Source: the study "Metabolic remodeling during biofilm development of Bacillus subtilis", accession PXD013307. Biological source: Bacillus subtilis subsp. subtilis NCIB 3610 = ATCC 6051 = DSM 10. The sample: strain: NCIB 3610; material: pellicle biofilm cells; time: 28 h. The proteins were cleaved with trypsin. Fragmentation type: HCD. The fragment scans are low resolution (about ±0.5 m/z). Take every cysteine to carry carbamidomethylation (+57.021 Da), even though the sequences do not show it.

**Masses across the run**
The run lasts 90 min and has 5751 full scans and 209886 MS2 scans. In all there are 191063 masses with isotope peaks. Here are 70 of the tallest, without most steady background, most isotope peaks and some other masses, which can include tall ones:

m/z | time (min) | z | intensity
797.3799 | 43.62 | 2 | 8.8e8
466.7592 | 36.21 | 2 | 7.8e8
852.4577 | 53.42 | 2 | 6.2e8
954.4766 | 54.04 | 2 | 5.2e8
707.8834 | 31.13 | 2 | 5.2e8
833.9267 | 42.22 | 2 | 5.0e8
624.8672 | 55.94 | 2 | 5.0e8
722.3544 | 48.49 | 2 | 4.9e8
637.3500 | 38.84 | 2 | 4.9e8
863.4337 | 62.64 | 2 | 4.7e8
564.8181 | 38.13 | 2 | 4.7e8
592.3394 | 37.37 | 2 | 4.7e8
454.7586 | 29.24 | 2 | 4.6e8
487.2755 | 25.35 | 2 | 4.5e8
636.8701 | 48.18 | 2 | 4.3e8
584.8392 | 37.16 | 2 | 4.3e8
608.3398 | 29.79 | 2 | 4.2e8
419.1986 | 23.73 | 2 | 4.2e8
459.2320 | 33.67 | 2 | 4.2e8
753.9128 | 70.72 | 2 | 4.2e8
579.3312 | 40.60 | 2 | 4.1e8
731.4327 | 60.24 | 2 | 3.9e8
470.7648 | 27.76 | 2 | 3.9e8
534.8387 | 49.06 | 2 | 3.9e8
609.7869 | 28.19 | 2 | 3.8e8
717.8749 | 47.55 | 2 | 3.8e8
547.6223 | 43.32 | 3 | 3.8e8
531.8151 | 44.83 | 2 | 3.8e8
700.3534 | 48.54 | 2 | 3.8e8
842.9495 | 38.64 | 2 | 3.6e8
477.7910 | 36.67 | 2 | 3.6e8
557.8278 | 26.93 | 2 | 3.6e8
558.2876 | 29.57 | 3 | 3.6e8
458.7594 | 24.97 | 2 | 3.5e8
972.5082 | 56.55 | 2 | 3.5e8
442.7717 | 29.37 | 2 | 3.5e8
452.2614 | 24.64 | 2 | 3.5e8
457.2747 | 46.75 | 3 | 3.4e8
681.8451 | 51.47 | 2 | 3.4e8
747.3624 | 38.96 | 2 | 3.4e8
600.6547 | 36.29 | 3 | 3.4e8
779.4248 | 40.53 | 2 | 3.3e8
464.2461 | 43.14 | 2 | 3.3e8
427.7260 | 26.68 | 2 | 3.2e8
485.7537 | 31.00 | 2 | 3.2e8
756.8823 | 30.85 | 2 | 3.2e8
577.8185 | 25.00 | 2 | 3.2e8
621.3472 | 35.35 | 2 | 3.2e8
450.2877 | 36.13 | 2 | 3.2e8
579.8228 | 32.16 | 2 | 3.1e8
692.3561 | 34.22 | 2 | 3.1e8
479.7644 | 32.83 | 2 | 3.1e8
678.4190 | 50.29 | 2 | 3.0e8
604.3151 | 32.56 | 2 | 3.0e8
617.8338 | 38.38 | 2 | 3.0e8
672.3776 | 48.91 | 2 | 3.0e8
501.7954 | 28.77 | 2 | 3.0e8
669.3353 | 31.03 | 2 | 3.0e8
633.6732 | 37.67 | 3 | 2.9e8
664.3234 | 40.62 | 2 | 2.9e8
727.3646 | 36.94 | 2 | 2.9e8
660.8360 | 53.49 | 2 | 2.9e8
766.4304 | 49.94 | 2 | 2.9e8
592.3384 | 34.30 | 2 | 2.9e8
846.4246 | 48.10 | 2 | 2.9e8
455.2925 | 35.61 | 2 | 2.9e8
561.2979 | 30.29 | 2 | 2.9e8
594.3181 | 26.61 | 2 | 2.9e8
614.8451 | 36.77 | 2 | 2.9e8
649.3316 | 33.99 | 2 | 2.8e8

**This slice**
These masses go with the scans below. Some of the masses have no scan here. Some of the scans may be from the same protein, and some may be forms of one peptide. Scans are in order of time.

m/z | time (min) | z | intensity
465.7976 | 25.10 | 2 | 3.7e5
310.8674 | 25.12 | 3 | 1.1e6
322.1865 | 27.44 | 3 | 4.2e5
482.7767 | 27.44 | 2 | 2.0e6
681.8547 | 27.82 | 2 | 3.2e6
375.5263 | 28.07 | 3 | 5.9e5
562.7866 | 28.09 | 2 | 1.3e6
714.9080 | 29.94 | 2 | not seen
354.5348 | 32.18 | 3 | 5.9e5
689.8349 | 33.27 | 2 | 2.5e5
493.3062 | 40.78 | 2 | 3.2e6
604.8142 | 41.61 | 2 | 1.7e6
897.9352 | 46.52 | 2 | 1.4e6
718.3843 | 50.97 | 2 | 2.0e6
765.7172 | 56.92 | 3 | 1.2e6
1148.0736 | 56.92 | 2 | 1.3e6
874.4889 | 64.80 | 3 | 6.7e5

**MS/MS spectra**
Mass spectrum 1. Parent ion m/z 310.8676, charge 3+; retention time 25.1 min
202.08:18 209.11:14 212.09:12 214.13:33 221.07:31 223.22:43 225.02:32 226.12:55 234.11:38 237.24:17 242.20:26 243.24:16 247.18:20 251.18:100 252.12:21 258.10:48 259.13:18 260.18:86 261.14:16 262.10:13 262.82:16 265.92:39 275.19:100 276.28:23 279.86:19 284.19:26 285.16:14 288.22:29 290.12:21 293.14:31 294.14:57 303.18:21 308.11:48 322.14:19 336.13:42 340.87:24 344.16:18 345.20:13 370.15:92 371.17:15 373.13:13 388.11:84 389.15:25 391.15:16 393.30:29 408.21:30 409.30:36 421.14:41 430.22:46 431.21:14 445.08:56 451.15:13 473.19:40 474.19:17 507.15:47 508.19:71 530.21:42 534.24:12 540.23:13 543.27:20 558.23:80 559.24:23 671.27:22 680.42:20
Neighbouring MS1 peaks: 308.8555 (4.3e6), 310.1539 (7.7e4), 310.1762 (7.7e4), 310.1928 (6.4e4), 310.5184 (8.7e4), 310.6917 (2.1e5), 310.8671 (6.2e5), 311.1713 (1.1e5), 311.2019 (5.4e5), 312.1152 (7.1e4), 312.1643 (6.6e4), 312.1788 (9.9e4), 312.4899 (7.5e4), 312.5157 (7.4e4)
Leading candidate: LHHLGILK [99%]
Fragment ions:
202.08 18 n/a
209.11 14 n/a
212.09 12 n/a
214.13 33 n/a
221.07 31 n/a
223.22 43 n/a
225.02 32 n/a
226.12 55 n/a
234.11 38 n/a
237.24 17 n/a
242.20 26 b4-H2O^2+ or y2-H2O
243.24 16 n/a
247.18 20 n/a
251.18 100 b4^2+ or b2
252.12 21 n/a
258.10 48 n/a
259.13 18 n/a
260.18 86 y2
261.14 16 n/a
262.10 13 n/a
262.82 16 n/a
265.92 39 n/a
275.19 100 n/a
276.28 23 n/a
279.86 19 b5^2+
284.19 26 n/a
285.16 14 n/a
288.22 29 n/a
290.12 21 n/a
293.14 31 n/a
294.14 57 n/a
303.18 21 n/a
308.11 48 n/a
322.14 19 n/a
336.13 42 b6^2+
340.87 24 y6^2+
344.16 18 n/a
345.20 13 n/a
370.15 92 b3-H2O
371.17 15 b3-H2O 13C
373.13 13 y3
388.11 84 b3
389.15 25 b3 13C
391.15 16 n/a
393.30 29 n/a
408.21 30 n/a
409.30 36 y7^2+
421.14 41 n/a
430.22 46 y4
431.21 14 y4 13C
445.08 56 n/a
451.15 13 n/a
473.19 40 n/a
474.19 17 n/a
507.15 47 n/a
508.19 71 n/a
530.21 42 n/a
534.24 12 n/a
540.23 13 b5-H2O
543.27 20 y5
558.23 80 b5
559.24 23 b5 13C
671.27 22 b6
680.42 20 y6

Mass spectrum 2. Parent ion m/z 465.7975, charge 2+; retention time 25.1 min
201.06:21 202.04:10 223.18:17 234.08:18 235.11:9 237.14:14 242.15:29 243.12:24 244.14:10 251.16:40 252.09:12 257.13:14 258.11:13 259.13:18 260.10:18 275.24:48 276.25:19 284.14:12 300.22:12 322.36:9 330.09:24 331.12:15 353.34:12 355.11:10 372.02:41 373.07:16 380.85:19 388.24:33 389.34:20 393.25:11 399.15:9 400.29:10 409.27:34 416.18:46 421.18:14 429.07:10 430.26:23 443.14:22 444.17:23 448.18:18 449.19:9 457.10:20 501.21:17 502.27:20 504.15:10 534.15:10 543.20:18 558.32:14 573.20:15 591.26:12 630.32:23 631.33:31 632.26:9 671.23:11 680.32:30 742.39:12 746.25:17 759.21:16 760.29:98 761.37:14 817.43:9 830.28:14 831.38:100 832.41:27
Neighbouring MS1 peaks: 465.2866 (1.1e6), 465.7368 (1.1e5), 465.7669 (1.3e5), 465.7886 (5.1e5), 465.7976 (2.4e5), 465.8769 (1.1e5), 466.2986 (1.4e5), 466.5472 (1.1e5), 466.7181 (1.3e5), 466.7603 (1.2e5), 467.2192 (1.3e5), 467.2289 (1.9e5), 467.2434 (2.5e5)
Same neutral mass as scan 1, at another charge and at about the same time. Recurring here: scan 1's b3, b5, y2, y4, y5, y6 and y7^2+.
Leading candidate: LHHLGILK [99%]
Fragment ions:
201.06 21 n/a
202.04 10 n/a
223.18 17 a2
234.08 18 n/a
235.11 9 n/a
237.14 14 n/a
242.15 29 n/a
243.12 24 n/a
244.14 10 n/a
251.16 40 b2
252.09 12 n/a
257.13 14 n/a
258.11 13 n/a
259.13 18 n/a
260.10 18 y2
275.24 48 n/a
276.25 19 n/a
284.14 12 n/a
300.22 12 n/a
322.36 9 n/a
330.09 24 n/a
331.12 15 n/a
353.34 12 n/a
355.11 10 n/a
372.02 41 n/a
373.07 16 n/a
380.85 19 n/a
388.24 33 b3
389.34 20 n/a
393.25 11 n/a
399.15 9 n/a
400.29 10 n/a
409.27 34 y7^2+
416.18 46 n/a
421.18 14 n/a
429.07 10 n/a
430.26 23 y4
443.14 22 n/a
444.17 23 n/a
448.18 18 n/a
449.19 9 n/a
457.10 20 n/a
501.21 17 b4
502.27 20 n/a
504.15 10 n/a
534.15 10 n/a
543.20 18 y5
558.32 14 b5
573.20 15 n/a
591.26 12 n/a
630.32 23 n/a
631.33 31 n/a
632.26 9 n/a
671.23 11 n/a
680.32 30 y6
742.39 12 n/a
746.25 17 n/a
759.21 16 n/a
760.29 98 n/a
761.37 14 n/a
817.43 9 y7
830.28 14 n/a
831.38 100 n/a
832.41 27 n/a

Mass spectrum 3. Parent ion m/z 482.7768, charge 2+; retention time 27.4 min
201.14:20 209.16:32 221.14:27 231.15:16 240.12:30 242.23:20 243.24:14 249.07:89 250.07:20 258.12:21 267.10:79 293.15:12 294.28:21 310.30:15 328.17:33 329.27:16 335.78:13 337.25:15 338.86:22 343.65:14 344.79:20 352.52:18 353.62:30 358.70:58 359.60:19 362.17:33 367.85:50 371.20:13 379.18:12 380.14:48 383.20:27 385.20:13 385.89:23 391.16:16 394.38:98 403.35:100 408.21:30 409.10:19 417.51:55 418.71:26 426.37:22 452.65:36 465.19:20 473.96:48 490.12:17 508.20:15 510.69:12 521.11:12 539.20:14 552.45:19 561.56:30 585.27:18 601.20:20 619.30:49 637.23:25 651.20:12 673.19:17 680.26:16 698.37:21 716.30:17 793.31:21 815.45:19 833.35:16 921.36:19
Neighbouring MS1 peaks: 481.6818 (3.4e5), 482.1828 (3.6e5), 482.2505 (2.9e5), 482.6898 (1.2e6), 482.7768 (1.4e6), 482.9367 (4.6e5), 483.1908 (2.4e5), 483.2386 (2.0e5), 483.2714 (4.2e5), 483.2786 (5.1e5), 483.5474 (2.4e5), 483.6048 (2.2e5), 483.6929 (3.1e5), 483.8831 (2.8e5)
Leading candidate: EHIKEPVI [99%]
Fragment ions:
201.14 20 n/a
209.16 32 n/a
221.14 27 n/a
231.15 16 y2
240.12 30 n/a
242.23 20 n/a
243.24 14 n/a
249.07 89 b2-H2O
250.07 20 n/a
258.12 21 n/a
267.10 79 b2
293.15 12 y5^2+
294.28 21 n/a
310.30 15 n/a
328.17 33 y3
329.27 16 n/a
335.78 13 n/a
337.25 15 n/a
338.86 22 n/a
343.65 14 n/a
344.79 20 n/a
352.52 18 n/a
353.62 30 n/a
358.70 58 n/a
359.60 19 n/a
362.17 33 b3-H2O
367.85 50 b6^2+
371.20 13 n/a
379.18 12 n/a
380.14 48 b3
383.20 27 n/a
385.20 13 n/a
385.89 23 n/a
391.16 16 n/a
394.38 98 n/a
403.35 100 n/a
408.21 30 n/a
409.10 19 n/a
417.51 55 n/a
418.71 26 n/a
426.37 22 n/a
452.65 36 n/a
465.19 20 n/a
473.96 48 p-H2O^2+
490.12 17 n/a
508.20 15 b4
510.69 12 n/a
521.11 12 n/a
539.20 14 n/a
552.45 19 n/a
561.56 30 n/a
585.27 18 y5
601.20 20 n/a
619.30 49 b5-H2O
637.23 25 b5
651.20 12 n/a
673.19 17 n/a
680.26 16 n/a
698.37 21 y6
716.30 17 b6-H2O
793.31 21 n/a
815.45 19 b7-H2O
833.35 16 b7
921.36 19 n/a

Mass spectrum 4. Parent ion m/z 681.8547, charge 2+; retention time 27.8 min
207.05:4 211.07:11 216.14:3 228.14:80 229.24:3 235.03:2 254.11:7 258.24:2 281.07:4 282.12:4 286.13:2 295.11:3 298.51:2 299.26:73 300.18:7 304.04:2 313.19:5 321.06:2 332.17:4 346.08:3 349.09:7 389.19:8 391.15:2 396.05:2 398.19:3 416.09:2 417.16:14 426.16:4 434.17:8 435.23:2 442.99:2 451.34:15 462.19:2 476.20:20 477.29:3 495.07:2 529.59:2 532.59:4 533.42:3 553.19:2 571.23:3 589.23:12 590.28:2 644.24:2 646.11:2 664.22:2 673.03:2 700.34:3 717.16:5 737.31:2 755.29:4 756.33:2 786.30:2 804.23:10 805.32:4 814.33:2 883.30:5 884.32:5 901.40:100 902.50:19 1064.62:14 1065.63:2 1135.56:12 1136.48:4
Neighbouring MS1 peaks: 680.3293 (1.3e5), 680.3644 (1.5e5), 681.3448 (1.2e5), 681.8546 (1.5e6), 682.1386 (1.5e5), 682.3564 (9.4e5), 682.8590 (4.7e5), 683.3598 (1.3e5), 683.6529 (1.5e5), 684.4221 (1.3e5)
Leading candidate: LNAYPSQLSGGQK [99%]
Fragment ions:
207.05 4 n/a
211.07 11 b2-NH3
216.14 3 n/a
228.14 80 b2
229.24 3 n/a
235.03 2 n/a
254.11 7 n/a
258.24 2 y2-NH3
281.07 4 b3-H2O
282.12 4 n/a
286.13 2 n/a
295.11 3 y6^2+
298.51 2 n/a
299.26 73 b3
300.18 7 n/a
304.04 2 n/a
313.19 5 n/a
321.06 2 n/a
332.17 4 y3
346.08 3 n/a
349.09 7 n/a
389.19 8 y4
391.15 2 n/a
396.05 2 n/a
398.19 3 n/a
416.09 2 n/a
417.16 14 n/a
426.16 4 n/a
434.17 8 a4
435.23 2 n/a
442.99 2 n/a
451.34 15 y9^2+
462.19 2 b4
476.20 20 y5
477.29 3 y5 13C
495.07 2 n/a
529.59 2 n/a
532.59 4 n/a
533.42 3 n/a
553.19 2 n/a
571.23 3 y6-H2O
589.23 12 y6
590.28 2 y6 13C
644.24 2 n/a
646.11 2 n/a
664.22 2 n/a
673.03 2 n/a
700.34 3 y7-NH3
717.16 5 n/a
737.31 2 n/a
755.29 4 n/a
756.33 2 n/a
786.30 2 n/a
804.23 10 y8
805.32 4 y8 13C
814.33 2 n/a
883.30 5 y9-H2O
884.32 5 y9-NH3
901.40 100 y9
902.50 19 y9 13C
1064.62 14 y10
1065.63 2 y10 13C
1135.56 12 y11
1136.48 4 y11 13C

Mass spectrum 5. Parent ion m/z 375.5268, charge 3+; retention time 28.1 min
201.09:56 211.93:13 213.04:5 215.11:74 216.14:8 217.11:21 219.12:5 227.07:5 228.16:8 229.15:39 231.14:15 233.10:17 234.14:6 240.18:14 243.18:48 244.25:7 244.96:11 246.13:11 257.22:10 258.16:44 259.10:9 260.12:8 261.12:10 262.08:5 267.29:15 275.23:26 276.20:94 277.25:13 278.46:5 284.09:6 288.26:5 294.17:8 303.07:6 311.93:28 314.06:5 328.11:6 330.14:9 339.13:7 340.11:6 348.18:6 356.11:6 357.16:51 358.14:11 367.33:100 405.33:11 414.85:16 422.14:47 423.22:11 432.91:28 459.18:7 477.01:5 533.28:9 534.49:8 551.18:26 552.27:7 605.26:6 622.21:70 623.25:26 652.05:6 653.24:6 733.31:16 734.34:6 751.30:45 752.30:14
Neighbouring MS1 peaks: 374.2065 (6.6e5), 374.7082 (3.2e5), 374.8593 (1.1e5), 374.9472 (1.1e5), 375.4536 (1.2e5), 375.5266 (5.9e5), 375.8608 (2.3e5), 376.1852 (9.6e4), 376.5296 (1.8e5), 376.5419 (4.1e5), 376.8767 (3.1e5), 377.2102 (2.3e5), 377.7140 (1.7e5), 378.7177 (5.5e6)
Leading candidate: EMLEAEFKK [99%]
Fragment ions:
201.09 56 n/a
211.93 13 n/a
213.04 5 n/a
215.11 74 n/a
216.14 8 n/a
217.11 21 n/a
219.12 5 n/a
227.07 5 n/a
228.16 8 n/a
229.15 39 n/a
231.14 15 n/a
233.10 17 n/a
234.14 6 n/a
240.18 14 n/a
243.18 48 b4-H2O^2+
244.25 7 n/a
244.96 11 n/a
246.13 11 n/a
257.22 10 n/a
258.16 44 n/a
259.10 9 n/a
260.12 8 n/a
261.12 10 b2
262.08 5 n/a
267.29 15 n/a
275.23 26 y2
276.20 94 y4^2+
277.25 13 n/a
278.46 5 n/a
284.09 6 n/a
288.26 5 n/a
294.17 8 n/a
303.07 6 n/a
311.93 28 n/a
314.06 5 n/a
328.11 6 n/a
330.14 9 n/a
339.13 7 n/a
340.11 6 n/a
348.18 6 n/a
356.11 6 b3-H2O
357.16 51 n/a
358.14 11 n/a
367.33 100 n/a
405.33 11 n/a
414.85 16 n/a
422.14 47 y3
423.22 11 y3 13C
432.91 28 y7^2+
459.18 7 n/a
477.01 5 n/a
533.28 9 n/a
534.49 8 n/a
551.18 26 y4
552.27 7 y4 13C
605.26 6 y5-NH3
622.21 70 y5
623.25 26 y5 13C
652.05 6 n/a
653.24 6 n/a
733.31 16 y6-H2O
734.34 6 y6-H2O 13C
751.30 45 y6
752.30 14 y6 13C

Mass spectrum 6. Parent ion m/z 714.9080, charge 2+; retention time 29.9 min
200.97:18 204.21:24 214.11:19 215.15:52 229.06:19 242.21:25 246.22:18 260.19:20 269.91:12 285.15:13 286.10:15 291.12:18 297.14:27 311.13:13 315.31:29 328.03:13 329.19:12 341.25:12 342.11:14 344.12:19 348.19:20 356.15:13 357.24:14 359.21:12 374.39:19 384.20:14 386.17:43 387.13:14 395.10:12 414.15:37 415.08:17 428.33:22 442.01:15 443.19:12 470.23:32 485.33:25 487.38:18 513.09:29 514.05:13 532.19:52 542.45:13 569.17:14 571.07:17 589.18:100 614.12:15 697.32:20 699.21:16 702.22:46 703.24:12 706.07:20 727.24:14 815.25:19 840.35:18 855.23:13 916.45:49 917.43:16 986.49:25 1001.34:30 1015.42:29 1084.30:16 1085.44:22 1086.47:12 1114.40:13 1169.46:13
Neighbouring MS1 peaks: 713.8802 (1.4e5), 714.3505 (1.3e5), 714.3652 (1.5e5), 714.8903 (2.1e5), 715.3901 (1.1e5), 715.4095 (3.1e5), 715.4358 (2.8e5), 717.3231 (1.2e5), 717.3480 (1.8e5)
Leading candidate: KGEVVTIIGPSGSGK [99%]
Fragment ions:
200.97 18 n/a
204.21 24 y2
214.11 19 n/a
215.15 52 n/a
229.06 19 n/a
242.21 25 n/a
246.22 18 n/a
260.19 20 n/a
269.91 12 n/a
285.15 13 n/a
286.10 15 n/a
291.12 18 y3
297.14 27 b3-H2O
311.13 13 n/a
315.31 29 n/a
328.03 13 n/a
329.19 12 n/a
341.25 12 n/a
342.11 14 n/a
344.12 19 n/a
348.19 20 y4
356.15 13 n/a
357.24 14 n/a
359.21 12 n/a
374.39 19 n/a
384.20 14 n/a
386.17 43 a4
387.13 14 n/a
395.10 12 n/a
414.15 37 b4
415.08 17 n/a
428.33 22 n/a
442.01 15 n/a
443.19 12 n/a
470.23 32 n/a
485.33 25 a5
487.38 18 n/a
513.09 29 b5
514.05 13 b5 13C
532.19 52 y6
542.45 13 n/a
569.17 14 n/a
571.07 17 n/a
589.18 100 y7
614.12 15 b6
697.32 20 n/a
699.21 16 n/a
702.22 46 y8
703.24 12 y8 13C
706.07 20 p-H2O^2+
727.24 14 b7
815.25 19 y9
840.35 18 b8
855.23 13 n/a
916.45 49 y10
917.43 16 y10 13C
986.49 25 n/a
1001.34 30 n/a
1015.42 29 y11
1084.30 16 n/a
1085.44 22 n/a
1086.47 12 n/a
1114.40 13 y12
1169.46 13 n/a

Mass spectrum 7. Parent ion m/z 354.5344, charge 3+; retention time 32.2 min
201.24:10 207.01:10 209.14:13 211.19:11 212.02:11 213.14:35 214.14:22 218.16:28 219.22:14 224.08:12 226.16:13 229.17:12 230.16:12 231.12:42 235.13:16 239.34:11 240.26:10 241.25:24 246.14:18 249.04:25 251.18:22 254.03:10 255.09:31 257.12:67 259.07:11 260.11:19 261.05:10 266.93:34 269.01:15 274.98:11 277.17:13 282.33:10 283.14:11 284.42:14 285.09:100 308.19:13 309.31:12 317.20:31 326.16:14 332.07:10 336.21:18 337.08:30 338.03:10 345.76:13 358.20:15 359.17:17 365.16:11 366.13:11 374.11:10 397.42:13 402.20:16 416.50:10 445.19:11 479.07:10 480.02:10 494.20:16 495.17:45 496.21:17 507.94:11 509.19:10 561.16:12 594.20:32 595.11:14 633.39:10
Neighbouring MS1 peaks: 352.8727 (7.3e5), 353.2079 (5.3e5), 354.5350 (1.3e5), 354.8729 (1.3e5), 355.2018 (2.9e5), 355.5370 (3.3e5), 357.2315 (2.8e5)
Leading candidate: (pyro)-QFGIHHVLK [40%] or other [60%]
Fragment ions:
201.24 10 n/a
207.01 10 n/a
209.14 13 n/a
211.19 11 n/a
212.02 11 n/a
213.14 35 n/a
214.14 22 n/a
218.16 28 n/a
219.22 14 n/a
224.08 12 n/a
226.16 13 n/a
229.17 12 n/a
230.16 12 n/a
231.12 42 a2
235.13 16 n/a
239.34 11 n/a
240.26 10 n/a
241.25 24 n/a
246.14 18 n/a
249.04 25 n/a
251.18 22 n/a
254.03 10 n/a
255.09 31 n/a
257.12 67 n/a
259.07 11 b2
260.11 19 y2
261.05 10 n/a
266.93 34 n/a
269.01 15 n/a
274.98 11 n/a
277.17 13 n/a
282.33 10 n/a
283.14 11 n/a
284.42 14 n/a
285.09 100 n/a
308.19 13 n/a
309.31 12 n/a
317.20 31 y5^2+
326.16 14 n/a
332.07 10 n/a
336.21 18 n/a
337.08 30 n/a
338.03 10 n/a
345.76 13 n/a
358.20 15 n/a
359.17 17 y3
365.16 11 n/a
366.13 11 n/a
374.11 10 n/a
397.42 13 n/a
402.20 16 y7^2+ or b7^2+
416.50 10 n/a
445.19 11 n/a
479.07 10 n/a
480.02 10 n/a
494.20 16 n/a
495.17 45 n/a
496.21 17 n/a
507.94 11 n/a
509.19 10 n/a
561.16 12 n/a
594.20 32 n/a
595.11 14 n/a
633.39 10 y5

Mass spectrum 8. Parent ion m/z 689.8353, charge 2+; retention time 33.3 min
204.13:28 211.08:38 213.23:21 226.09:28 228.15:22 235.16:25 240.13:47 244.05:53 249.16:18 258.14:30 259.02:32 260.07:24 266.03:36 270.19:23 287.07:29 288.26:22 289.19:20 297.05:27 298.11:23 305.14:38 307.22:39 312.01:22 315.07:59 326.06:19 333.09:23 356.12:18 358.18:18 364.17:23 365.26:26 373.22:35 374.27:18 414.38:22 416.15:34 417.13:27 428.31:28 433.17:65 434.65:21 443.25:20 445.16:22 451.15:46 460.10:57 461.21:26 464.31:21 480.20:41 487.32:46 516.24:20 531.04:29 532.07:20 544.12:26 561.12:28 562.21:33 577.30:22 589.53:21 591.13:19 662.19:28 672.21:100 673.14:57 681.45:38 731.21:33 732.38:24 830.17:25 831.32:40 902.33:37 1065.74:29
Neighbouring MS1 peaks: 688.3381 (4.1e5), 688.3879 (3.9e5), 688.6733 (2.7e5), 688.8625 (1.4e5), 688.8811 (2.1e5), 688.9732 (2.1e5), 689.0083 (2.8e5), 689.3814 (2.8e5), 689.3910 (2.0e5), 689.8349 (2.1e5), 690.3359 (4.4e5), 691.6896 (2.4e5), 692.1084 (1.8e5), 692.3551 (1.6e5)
Leading candidate: QDAYAVAENELR [85%] or other [15%]
Fragment ions:
204.13 28 n/a
211.08 38 n/a
213.23 21 n/a
226.09 28 b2-H2O
228.15 22 n/a
235.16 25 n/a
240.13 47 n/a
244.05 53 b2
249.16 18 n/a
258.14 30 n/a
259.02 32 n/a
260.07 24 n/a
266.03 36 n/a
270.19 23 y2-H2O
287.07 29 a3
288.26 22 n/a
289.19 20 n/a
297.05 27 b3-H2O
298.11 23 n/a
305.14 38 n/a
307.22 39 n/a
312.01 22 n/a
315.07 59 b3
326.06 19 n/a
333.09 23 n/a
356.12 18 n/a
358.18 18 n/a
364.17 23 n/a
365.26 26 n/a
373.22 35 n/a
374.27 18 n/a
414.38 22 n/a
416.15 34 y7^2+
417.13 27 n/a
428.31 28 n/a
433.17 65 n/a
434.65 21 n/a
443.25 20 n/a
445.16 22 n/a
451.15 46 y8^2+
460.10 57 b4-H2O
461.21 26 n/a
464.31 21 n/a
480.20 41 n/a
487.32 46 n/a
516.24 20 n/a
531.04 29 b5-H2O or y4
532.07 20 n/a
544.12 26 n/a
561.12 28 n/a
562.21 33 n/a
577.30 22 n/a
589.53 21 n/a
591.13 19 n/a
662.19 28 n/a
672.21 100 n/a
673.14 57 n/a
681.45 38 n/a
731.21 33 y6
732.38 24 n/a
830.17 25 y7 or b8-H2O
831.32 40 n/a
902.33 37 n/a
1065.74 29 n/a

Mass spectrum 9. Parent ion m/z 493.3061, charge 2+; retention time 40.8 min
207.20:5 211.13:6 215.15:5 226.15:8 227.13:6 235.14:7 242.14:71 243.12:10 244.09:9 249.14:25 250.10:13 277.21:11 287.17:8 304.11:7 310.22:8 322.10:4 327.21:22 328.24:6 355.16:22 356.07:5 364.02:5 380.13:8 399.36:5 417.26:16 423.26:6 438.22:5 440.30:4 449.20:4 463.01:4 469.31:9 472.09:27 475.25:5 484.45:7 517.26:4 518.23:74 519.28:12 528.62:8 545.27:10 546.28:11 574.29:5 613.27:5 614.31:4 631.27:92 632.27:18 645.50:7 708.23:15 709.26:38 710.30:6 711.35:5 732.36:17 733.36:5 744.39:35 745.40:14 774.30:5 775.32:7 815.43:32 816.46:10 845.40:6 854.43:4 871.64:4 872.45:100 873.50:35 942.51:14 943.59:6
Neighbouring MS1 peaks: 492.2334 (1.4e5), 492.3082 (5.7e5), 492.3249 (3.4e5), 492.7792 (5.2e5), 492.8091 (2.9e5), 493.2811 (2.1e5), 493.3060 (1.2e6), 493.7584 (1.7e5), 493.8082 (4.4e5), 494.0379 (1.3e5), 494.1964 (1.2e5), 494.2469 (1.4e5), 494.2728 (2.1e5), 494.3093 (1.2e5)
Leading candidate: IGALLTIER [99%]
Fragment ions:
207.20 5 n/a
211.13 6 n/a
215.15 5 n/a
226.15 8 n/a
227.13 6 n/a
235.14 7 n/a
242.14 71 b3
243.12 10 n/a
244.09 9 n/a
249.14 25 n/a
250.10 13 n/a
277.21 11 n/a
287.17 8 y2-NH3
304.11 7 y2
310.22 8 n/a
322.10 4 n/a
327.21 22 a4
328.24 6 n/a
355.16 22 b4
356.07 5 b4 13C
364.02 5 n/a
380.13 8 n/a
399.36 5 n/a
417.26 16 y3
423.26 6 n/a
438.22 5 n/a
440.30 4 a5
449.20 4 n/a
463.01 4 n/a
469.31 9 n/a
472.09 27 n/a
475.25 5 n/a
484.45 7 n/a
517.26 4 n/a
518.23 74 y4
519.28 12 y4 13C
528.62 8 n/a
545.27 10 n/a
546.28 11 n/a
574.29 5 n/a
613.27 5 y5-H2O
614.31 4 n/a
631.27 92 y5
632.27 18 y5 13C
645.50 7 n/a
708.23 15 n/a
709.26 38 n/a
710.30 6 n/a
711.35 5 n/a
732.36 17 n/a
733.36 5 n/a
744.39 35 y6
745.40 14 y6 13C
774.30 5 n/a
775.32 7 n/a
815.43 32 y7
816.46 10 y7 13C
845.40 6 n/a
854.43 4 y8-H2O
871.64 4 n/a
872.45 100 y8
873.50 35 y8 13C
942.51 14 n/a
943.59 6 n/a

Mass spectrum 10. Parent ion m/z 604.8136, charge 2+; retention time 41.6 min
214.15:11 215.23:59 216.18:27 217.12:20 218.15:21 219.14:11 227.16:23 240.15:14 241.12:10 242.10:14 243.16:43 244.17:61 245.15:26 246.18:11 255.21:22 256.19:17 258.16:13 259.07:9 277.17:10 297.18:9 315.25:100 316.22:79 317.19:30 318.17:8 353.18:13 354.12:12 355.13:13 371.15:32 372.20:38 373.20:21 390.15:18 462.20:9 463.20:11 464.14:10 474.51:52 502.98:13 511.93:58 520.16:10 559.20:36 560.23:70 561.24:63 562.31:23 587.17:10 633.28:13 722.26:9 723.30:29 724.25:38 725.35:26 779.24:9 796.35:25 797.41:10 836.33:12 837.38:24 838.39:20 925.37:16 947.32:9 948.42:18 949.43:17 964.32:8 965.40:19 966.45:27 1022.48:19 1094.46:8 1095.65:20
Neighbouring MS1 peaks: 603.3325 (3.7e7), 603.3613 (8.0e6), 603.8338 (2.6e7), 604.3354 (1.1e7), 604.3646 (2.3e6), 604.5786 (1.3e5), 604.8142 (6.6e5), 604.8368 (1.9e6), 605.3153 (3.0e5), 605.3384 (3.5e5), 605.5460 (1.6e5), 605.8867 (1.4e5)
Leading candidate: VSPEYLFEPK [99%]
Fragment ions:
214.15 11 n/a
215.23 59 n/a
216.18 27 n/a
217.12 20 n/a
218.15 21 n/a
219.14 11 n/a
227.16 23 y2-NH3
240.15 14 n/a
241.12 10 n/a
242.10 14 n/a
243.16 43 n/a
244.17 61 y2
245.15 26 n/a
246.18 11 n/a
255.21 22 n/a
256.19 17 n/a
258.16 13 n/a
259.07 9 n/a
277.17 10 n/a
297.18 9 n/a
315.25 100 n/a
316.22 79 n/a
317.19 30 n/a
318.17 8 n/a
353.18 13 n/a
354.12 12 n/a
355.13 13 y3-H2O
371.15 32 n/a
372.20 38 n/a
373.20 21 n/a
390.15 18 n/a
462.20 9 n/a
463.20 11 y7^2+
464.14 10 n/a
474.51 52 n/a
502.98 13 n/a
511.93 58 y8^2+
520.16 10 y4
559.20 36 n/a
560.23 70 n/a
561.24 63 n/a
562.31 23 n/a
587.17 10 n/a
633.28 13 y5
722.26 9 n/a
723.30 29 n/a
724.25 38 n/a
725.35 26 n/a
779.24 9 n/a
796.35 25 y6
797.41 10 y6 13C
836.33 12 b7
837.38 24 n/a
838.39 20 n/a
925.37 16 y7
947.32 9 n/a
948.42 18 n/a
949.43 17 n/a
964.32 8 n/a
965.40 19 b8
966.45 27 n/a
1022.48 19 y8
1094.46 8 n/a
1095.65 20 n/a

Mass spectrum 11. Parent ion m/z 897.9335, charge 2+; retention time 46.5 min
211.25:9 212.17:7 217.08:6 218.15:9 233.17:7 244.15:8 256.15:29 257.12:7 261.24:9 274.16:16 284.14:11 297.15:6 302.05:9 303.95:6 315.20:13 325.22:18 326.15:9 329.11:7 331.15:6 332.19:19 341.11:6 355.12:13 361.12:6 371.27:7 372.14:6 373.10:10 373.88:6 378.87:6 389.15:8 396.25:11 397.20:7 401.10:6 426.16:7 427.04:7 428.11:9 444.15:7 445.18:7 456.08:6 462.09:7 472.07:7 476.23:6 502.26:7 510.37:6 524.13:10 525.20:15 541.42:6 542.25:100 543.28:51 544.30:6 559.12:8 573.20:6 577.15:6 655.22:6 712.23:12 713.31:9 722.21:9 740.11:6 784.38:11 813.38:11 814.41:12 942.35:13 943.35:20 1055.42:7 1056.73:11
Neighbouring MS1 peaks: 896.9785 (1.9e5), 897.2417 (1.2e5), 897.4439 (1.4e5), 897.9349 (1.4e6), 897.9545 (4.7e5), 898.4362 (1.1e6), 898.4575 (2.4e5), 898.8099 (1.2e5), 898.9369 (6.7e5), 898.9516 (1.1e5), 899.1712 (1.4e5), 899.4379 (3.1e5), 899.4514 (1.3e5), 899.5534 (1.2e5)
Leading candidate: DTGMGDYIETGIPLNAK [99%]
Fragment ions:
211.25 9 n/a
212.17 7 n/a
217.08 6 b2
218.15 9 y2
233.17 7 n/a
244.15 8 n/a
256.15 29 b3-H2O
257.12 7 n/a
261.24 9 n/a
274.16 16 b3
284.14 11 n/a
297.15 6 n/a
302.05 9 n/a
303.95 6 n/a
315.20 13 n/a
325.22 18 n/a
326.15 9 n/a
329.11 7 n/a
331.15 6 n/a
332.19 19 y3
341.11 6 n/a
355.12 13 n/a
361.12 6 n/a
371.27 7 n/a
372.14 6 n/a
373.10 10 n/a
373.88 6 n/a
378.87 6 n/a
389.15 8 n/a
396.25 11 n/a
397.20 7 n/a
401.10 6 n/a
426.16 7 n/a
427.04 7 n/a
428.11 9 y4-NH3
444.15 7 b5-H2O
445.18 7 y4
456.08 6 n/a
462.09 7 b5
472.07 7 n/a
476.23 6 n/a
502.26 7 n/a
510.37 6 n/a
524.13 10 y5-H2O
525.20 15 y5-NH3
541.42 6 n/a
542.25 100 y5
543.28 51 n/a
544.30 6 n/a
559.12 8 b6-H2O
573.20 6 n/a
577.15 6 b6
655.22 6 y6
712.23 12 y7 or a7
713.31 9 n/a
722.21 9 b7-H2O
740.11 6 b7
784.38 11 n/a
813.38 11 y8
814.41 12 n/a
942.35 13 y9
943.35 20 n/a
1055.42 7 n/a
1056.73 11 n/a

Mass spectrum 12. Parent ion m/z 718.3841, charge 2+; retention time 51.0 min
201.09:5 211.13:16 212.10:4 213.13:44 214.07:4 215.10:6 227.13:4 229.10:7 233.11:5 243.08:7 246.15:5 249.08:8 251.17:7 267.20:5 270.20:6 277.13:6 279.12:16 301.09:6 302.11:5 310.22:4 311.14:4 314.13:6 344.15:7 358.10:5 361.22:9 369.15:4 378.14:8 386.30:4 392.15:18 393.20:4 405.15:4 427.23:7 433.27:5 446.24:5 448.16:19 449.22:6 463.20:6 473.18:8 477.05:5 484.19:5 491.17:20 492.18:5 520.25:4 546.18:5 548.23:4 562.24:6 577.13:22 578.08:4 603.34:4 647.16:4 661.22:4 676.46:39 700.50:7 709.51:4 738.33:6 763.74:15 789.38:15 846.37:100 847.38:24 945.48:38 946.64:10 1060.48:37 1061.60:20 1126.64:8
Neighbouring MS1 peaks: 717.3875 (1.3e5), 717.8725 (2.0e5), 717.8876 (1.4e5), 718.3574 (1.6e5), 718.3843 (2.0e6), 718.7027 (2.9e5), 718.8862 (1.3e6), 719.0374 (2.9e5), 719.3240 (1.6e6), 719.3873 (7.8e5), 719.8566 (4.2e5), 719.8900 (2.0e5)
Leading candidate: VLYDVGLVESWR [99%]
Fragment ions:
201.09 5 n/a
211.13 16 n/a
212.10 4 n/a
213.13 44 b2
214.07 4 n/a
215.10 6 n/a
227.13 4 n/a
229.10 7 n/a
233.11 5 n/a
243.08 7 n/a
246.15 5 n/a
249.08 8 n/a
251.17 7 n/a
267.20 5 n/a
270.20 6 n/a
277.13 6 n/a
279.12 16 n/a
301.09 6 n/a
302.11 5 n/a
310.22 4 n/a
311.14 4 n/a
314.13 6 n/a
344.15 7 y2-NH3
358.10 5 b3-H2O
361.22 9 y2
369.15 4 n/a
378.14 8 n/a
386.30 4 n/a
392.15 18 n/a
393.20 4 n/a
405.15 4 n/a
427.23 7 n/a
433.27 5 n/a
446.24 5 n/a
448.16 19 y3
449.22 6 y3 13C
463.20 6 a4
473.18 8 n/a
477.05 5 n/a
484.19 5 n/a
491.17 20 b4
492.18 5 b4 13C
520.25 4 n/a
546.18 5 n/a
548.23 4 n/a
562.24 6 a5
577.13 22 y4
578.08 4 y4 13C
603.34 4 n/a
647.16 4 n/a
661.22 4 n/a
676.46 39 y5
700.50 7 n/a
709.51 4 n/a
738.33 6 n/a
763.74 15 n/a
789.38 15 y6
846.37 100 y7
847.38 24 y7 13C
945.48 38 y8
946.64 10 y8 13C
1060.48 37 y9
1061.60 20 y9 13C
1126.64 8 n/a

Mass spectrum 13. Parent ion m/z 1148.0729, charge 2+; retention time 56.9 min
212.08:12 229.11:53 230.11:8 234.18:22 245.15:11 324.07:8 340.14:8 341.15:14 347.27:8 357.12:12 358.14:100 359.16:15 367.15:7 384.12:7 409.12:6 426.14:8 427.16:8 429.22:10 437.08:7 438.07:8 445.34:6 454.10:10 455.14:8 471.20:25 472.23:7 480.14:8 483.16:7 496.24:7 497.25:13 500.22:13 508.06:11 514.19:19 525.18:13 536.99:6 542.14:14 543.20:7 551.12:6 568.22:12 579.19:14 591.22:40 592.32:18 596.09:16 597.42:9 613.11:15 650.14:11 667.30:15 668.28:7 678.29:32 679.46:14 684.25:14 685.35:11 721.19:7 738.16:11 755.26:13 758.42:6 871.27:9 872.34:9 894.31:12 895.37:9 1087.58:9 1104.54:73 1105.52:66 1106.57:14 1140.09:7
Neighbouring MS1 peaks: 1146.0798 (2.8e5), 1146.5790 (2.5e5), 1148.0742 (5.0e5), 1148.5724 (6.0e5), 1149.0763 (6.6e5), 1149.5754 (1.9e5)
Leading candidate: NNEIAAAACYLPLSESPFISK [99%]
Fragment ions:
212.08 12 b2-NH3
229.11 53 b2
230.11 8 n/a
234.18 22 y2
245.15 11 n/a
324.07 8 n/a
340.14 8 b3-H2O
341.15 14 b3-NH3
347.27 8 y3
357.12 12 n/a
358.14 100 b3
359.16 15 b3 13C
367.15 7 n/a
384.12 7 n/a
409.12 6 n/a
426.14 8 n/a
427.16 8 n/a
429.22 10 n/a
437.08 7 n/a
438.07 8 n/a
445.34 6 n/a
454.10 10 b4-NH3
455.14 8 n/a
471.20 25 b4
472.23 7 b4 13C
480.14 8 n/a
483.16 7 n/a
496.24 7 n/a
497.25 13 n/a
500.22 13 n/a
508.06 11 n/a
514.19 19 a5
525.18 13 b5-NH3
536.99 6 n/a
542.14 14 b5
543.20 7 n/a
551.12 6 n/a
568.22 12 n/a
579.19 14 n/a
591.22 40 y5
592.32 18 y5 13C
596.09 16 b6-NH3
597.42 9 n/a
613.11 15 b6
650.14 11 n/a
667.30 15 b7-NH3
668.28 7 b7-NH3 13C
678.29 32 y6
679.46 14 y6 13C
684.25 14 b7
685.35 11 n/a
721.19 7 n/a
738.16 11 b8-NH3
755.26 13 b8
758.42 6 n/a
871.27 9 n/a
872.34 9 n/a
894.31 12 y8
895.37 9 y8 13C
1087.58 9 y10-NH3
1104.54 73 y10
1105.52 66 n/a
1106.57 14 n/a
1140.09 7 n/a

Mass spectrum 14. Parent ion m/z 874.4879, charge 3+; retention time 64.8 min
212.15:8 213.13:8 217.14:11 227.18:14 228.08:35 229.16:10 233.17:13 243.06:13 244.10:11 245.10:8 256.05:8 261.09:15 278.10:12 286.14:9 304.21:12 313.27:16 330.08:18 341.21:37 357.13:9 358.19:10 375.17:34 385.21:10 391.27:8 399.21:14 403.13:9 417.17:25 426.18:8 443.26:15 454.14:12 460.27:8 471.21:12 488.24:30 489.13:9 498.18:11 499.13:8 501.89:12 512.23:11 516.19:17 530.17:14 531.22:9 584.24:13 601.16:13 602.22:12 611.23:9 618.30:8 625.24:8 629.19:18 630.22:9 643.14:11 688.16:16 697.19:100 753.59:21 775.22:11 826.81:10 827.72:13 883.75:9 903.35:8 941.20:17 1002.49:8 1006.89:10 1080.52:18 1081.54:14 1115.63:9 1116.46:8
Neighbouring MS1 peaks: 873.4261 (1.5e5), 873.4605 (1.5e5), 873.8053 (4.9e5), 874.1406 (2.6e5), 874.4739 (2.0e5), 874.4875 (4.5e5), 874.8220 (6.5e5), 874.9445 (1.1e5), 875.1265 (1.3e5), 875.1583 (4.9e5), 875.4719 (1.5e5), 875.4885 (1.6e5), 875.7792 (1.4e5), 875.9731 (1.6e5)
Leading candidate: VSSELLINIFIPNTPLHDGAVIMK [90%]
Fragment ions:
212.15 8 n/a
213.13 8 n/a
217.14 11 n/a
227.18 14 n/a
228.08 35 n/a
229.16 10 n/a
233.17 13 n/a
243.06 13 n/a
244.10 11 n/a
245.10 8 n/a
256.05 8 b3-H2O
261.09 15 y2-NH3
278.10 12 y2
286.14 9 n/a
304.21 12 n/a
313.27 16 n/a
330.08 18 n/a
341.21 37 n/a
357.13 9 n/a
358.19 10 n/a
375.17 34 a4
385.21 10 b4-H2O
391.27 8 y3
399.21 14 n/a
403.13 9 b4
417.17 25 n/a
426.18 8 n/a
443.26 15 n/a
454.14 12 n/a
460.27 8 n/a
471.21 12 n/a
488.24 30 a5
489.13 9 n/a
498.18 11 b5-H2O
499.13 8 n/a
501.89 12 n/a
512.23 11 n/a
516.19 17 b5
530.17 14 n/a
531.22 9 n/a
584.24 13 n/a
601.16 13 n/a
602.22 12 n/a
611.23 9 b6-H2O
618.30 8 y6
625.24 8 n/a
629.19 18 b6
630.22 9 b6 13C
643.14 11 n/a
688.16 16 n/a
697.19 100 y13^2+
753.59 21 y14^2+
775.22 11 n/a
826.81 10 y15^2+
827.72 13 n/a
883.75 9 y16^2+
903.35 8 n/a
941.20 17 n/a
1002.49 8 b18^2+
1006.89 10 n/a
1080.52 18 y10
1081.54 14 y10 13C
1115.63 9 n/a
1116.46 8 n/a

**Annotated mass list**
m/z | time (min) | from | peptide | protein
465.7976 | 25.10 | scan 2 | LHHLGILK | skfC
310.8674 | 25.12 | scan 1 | LHHLGILK | skfC
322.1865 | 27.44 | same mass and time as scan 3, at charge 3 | EHIKEPVI | tcyN
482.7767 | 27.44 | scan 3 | EHIKEPVI | tcyN
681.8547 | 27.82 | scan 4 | LNAYPSQLSGGQK | tcyN
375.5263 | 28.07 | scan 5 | EMLEAEFKK | cdaA
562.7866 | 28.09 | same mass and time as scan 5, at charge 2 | EMLEAEFKK | cdaA
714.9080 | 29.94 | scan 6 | KGEVVTIIGPSGSGK | tcyN
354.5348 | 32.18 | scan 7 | (pyro)-QFGIHHVLK (only a guess) | tcyN, if the peptide is right
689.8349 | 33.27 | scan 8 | QDAYAVAENELR | tcyN
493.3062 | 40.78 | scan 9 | IGALLTIER | cdaA
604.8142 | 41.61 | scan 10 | VSPEYLFEPK | tcyN
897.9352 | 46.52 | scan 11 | DTGMGDYIETGIPLNAK | cdaA
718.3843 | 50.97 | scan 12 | VLYDVGLVESWR | skfC
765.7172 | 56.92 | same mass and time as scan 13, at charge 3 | NNEIAAAACYLPLSESPFISK | cdaA
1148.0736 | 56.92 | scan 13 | NNEIAAAACYLPLSESPFISK | cdaA
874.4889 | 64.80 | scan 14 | VSSELLINIFIPNTPLHDGAVIMK | cdaA

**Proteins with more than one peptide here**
- Scans 1, 2 and 12: 2 peptides of Sporulation-killing factor biosynthesis protein SkfC (skfC, O31425). These scans cover residues 73-80 and 85-96 of its 496 residues.
- Scans 3, 4, 6, 8 and 10: 5 peptides of L-cystine import ATP-binding protein TcyN (tcyN, O34900). These scans cover residues 26-40, 114-125, 133-145 and 242-259 of its 259 residues. Scan 7 may belong here too.
- Scans 5, 9, 11, 13 and 14: 5 peptides of Cyclic di-AMP synthase CdaA (cdaA, Q45589). These scans cover residues 128-198 and 247-255 of its 273 residues.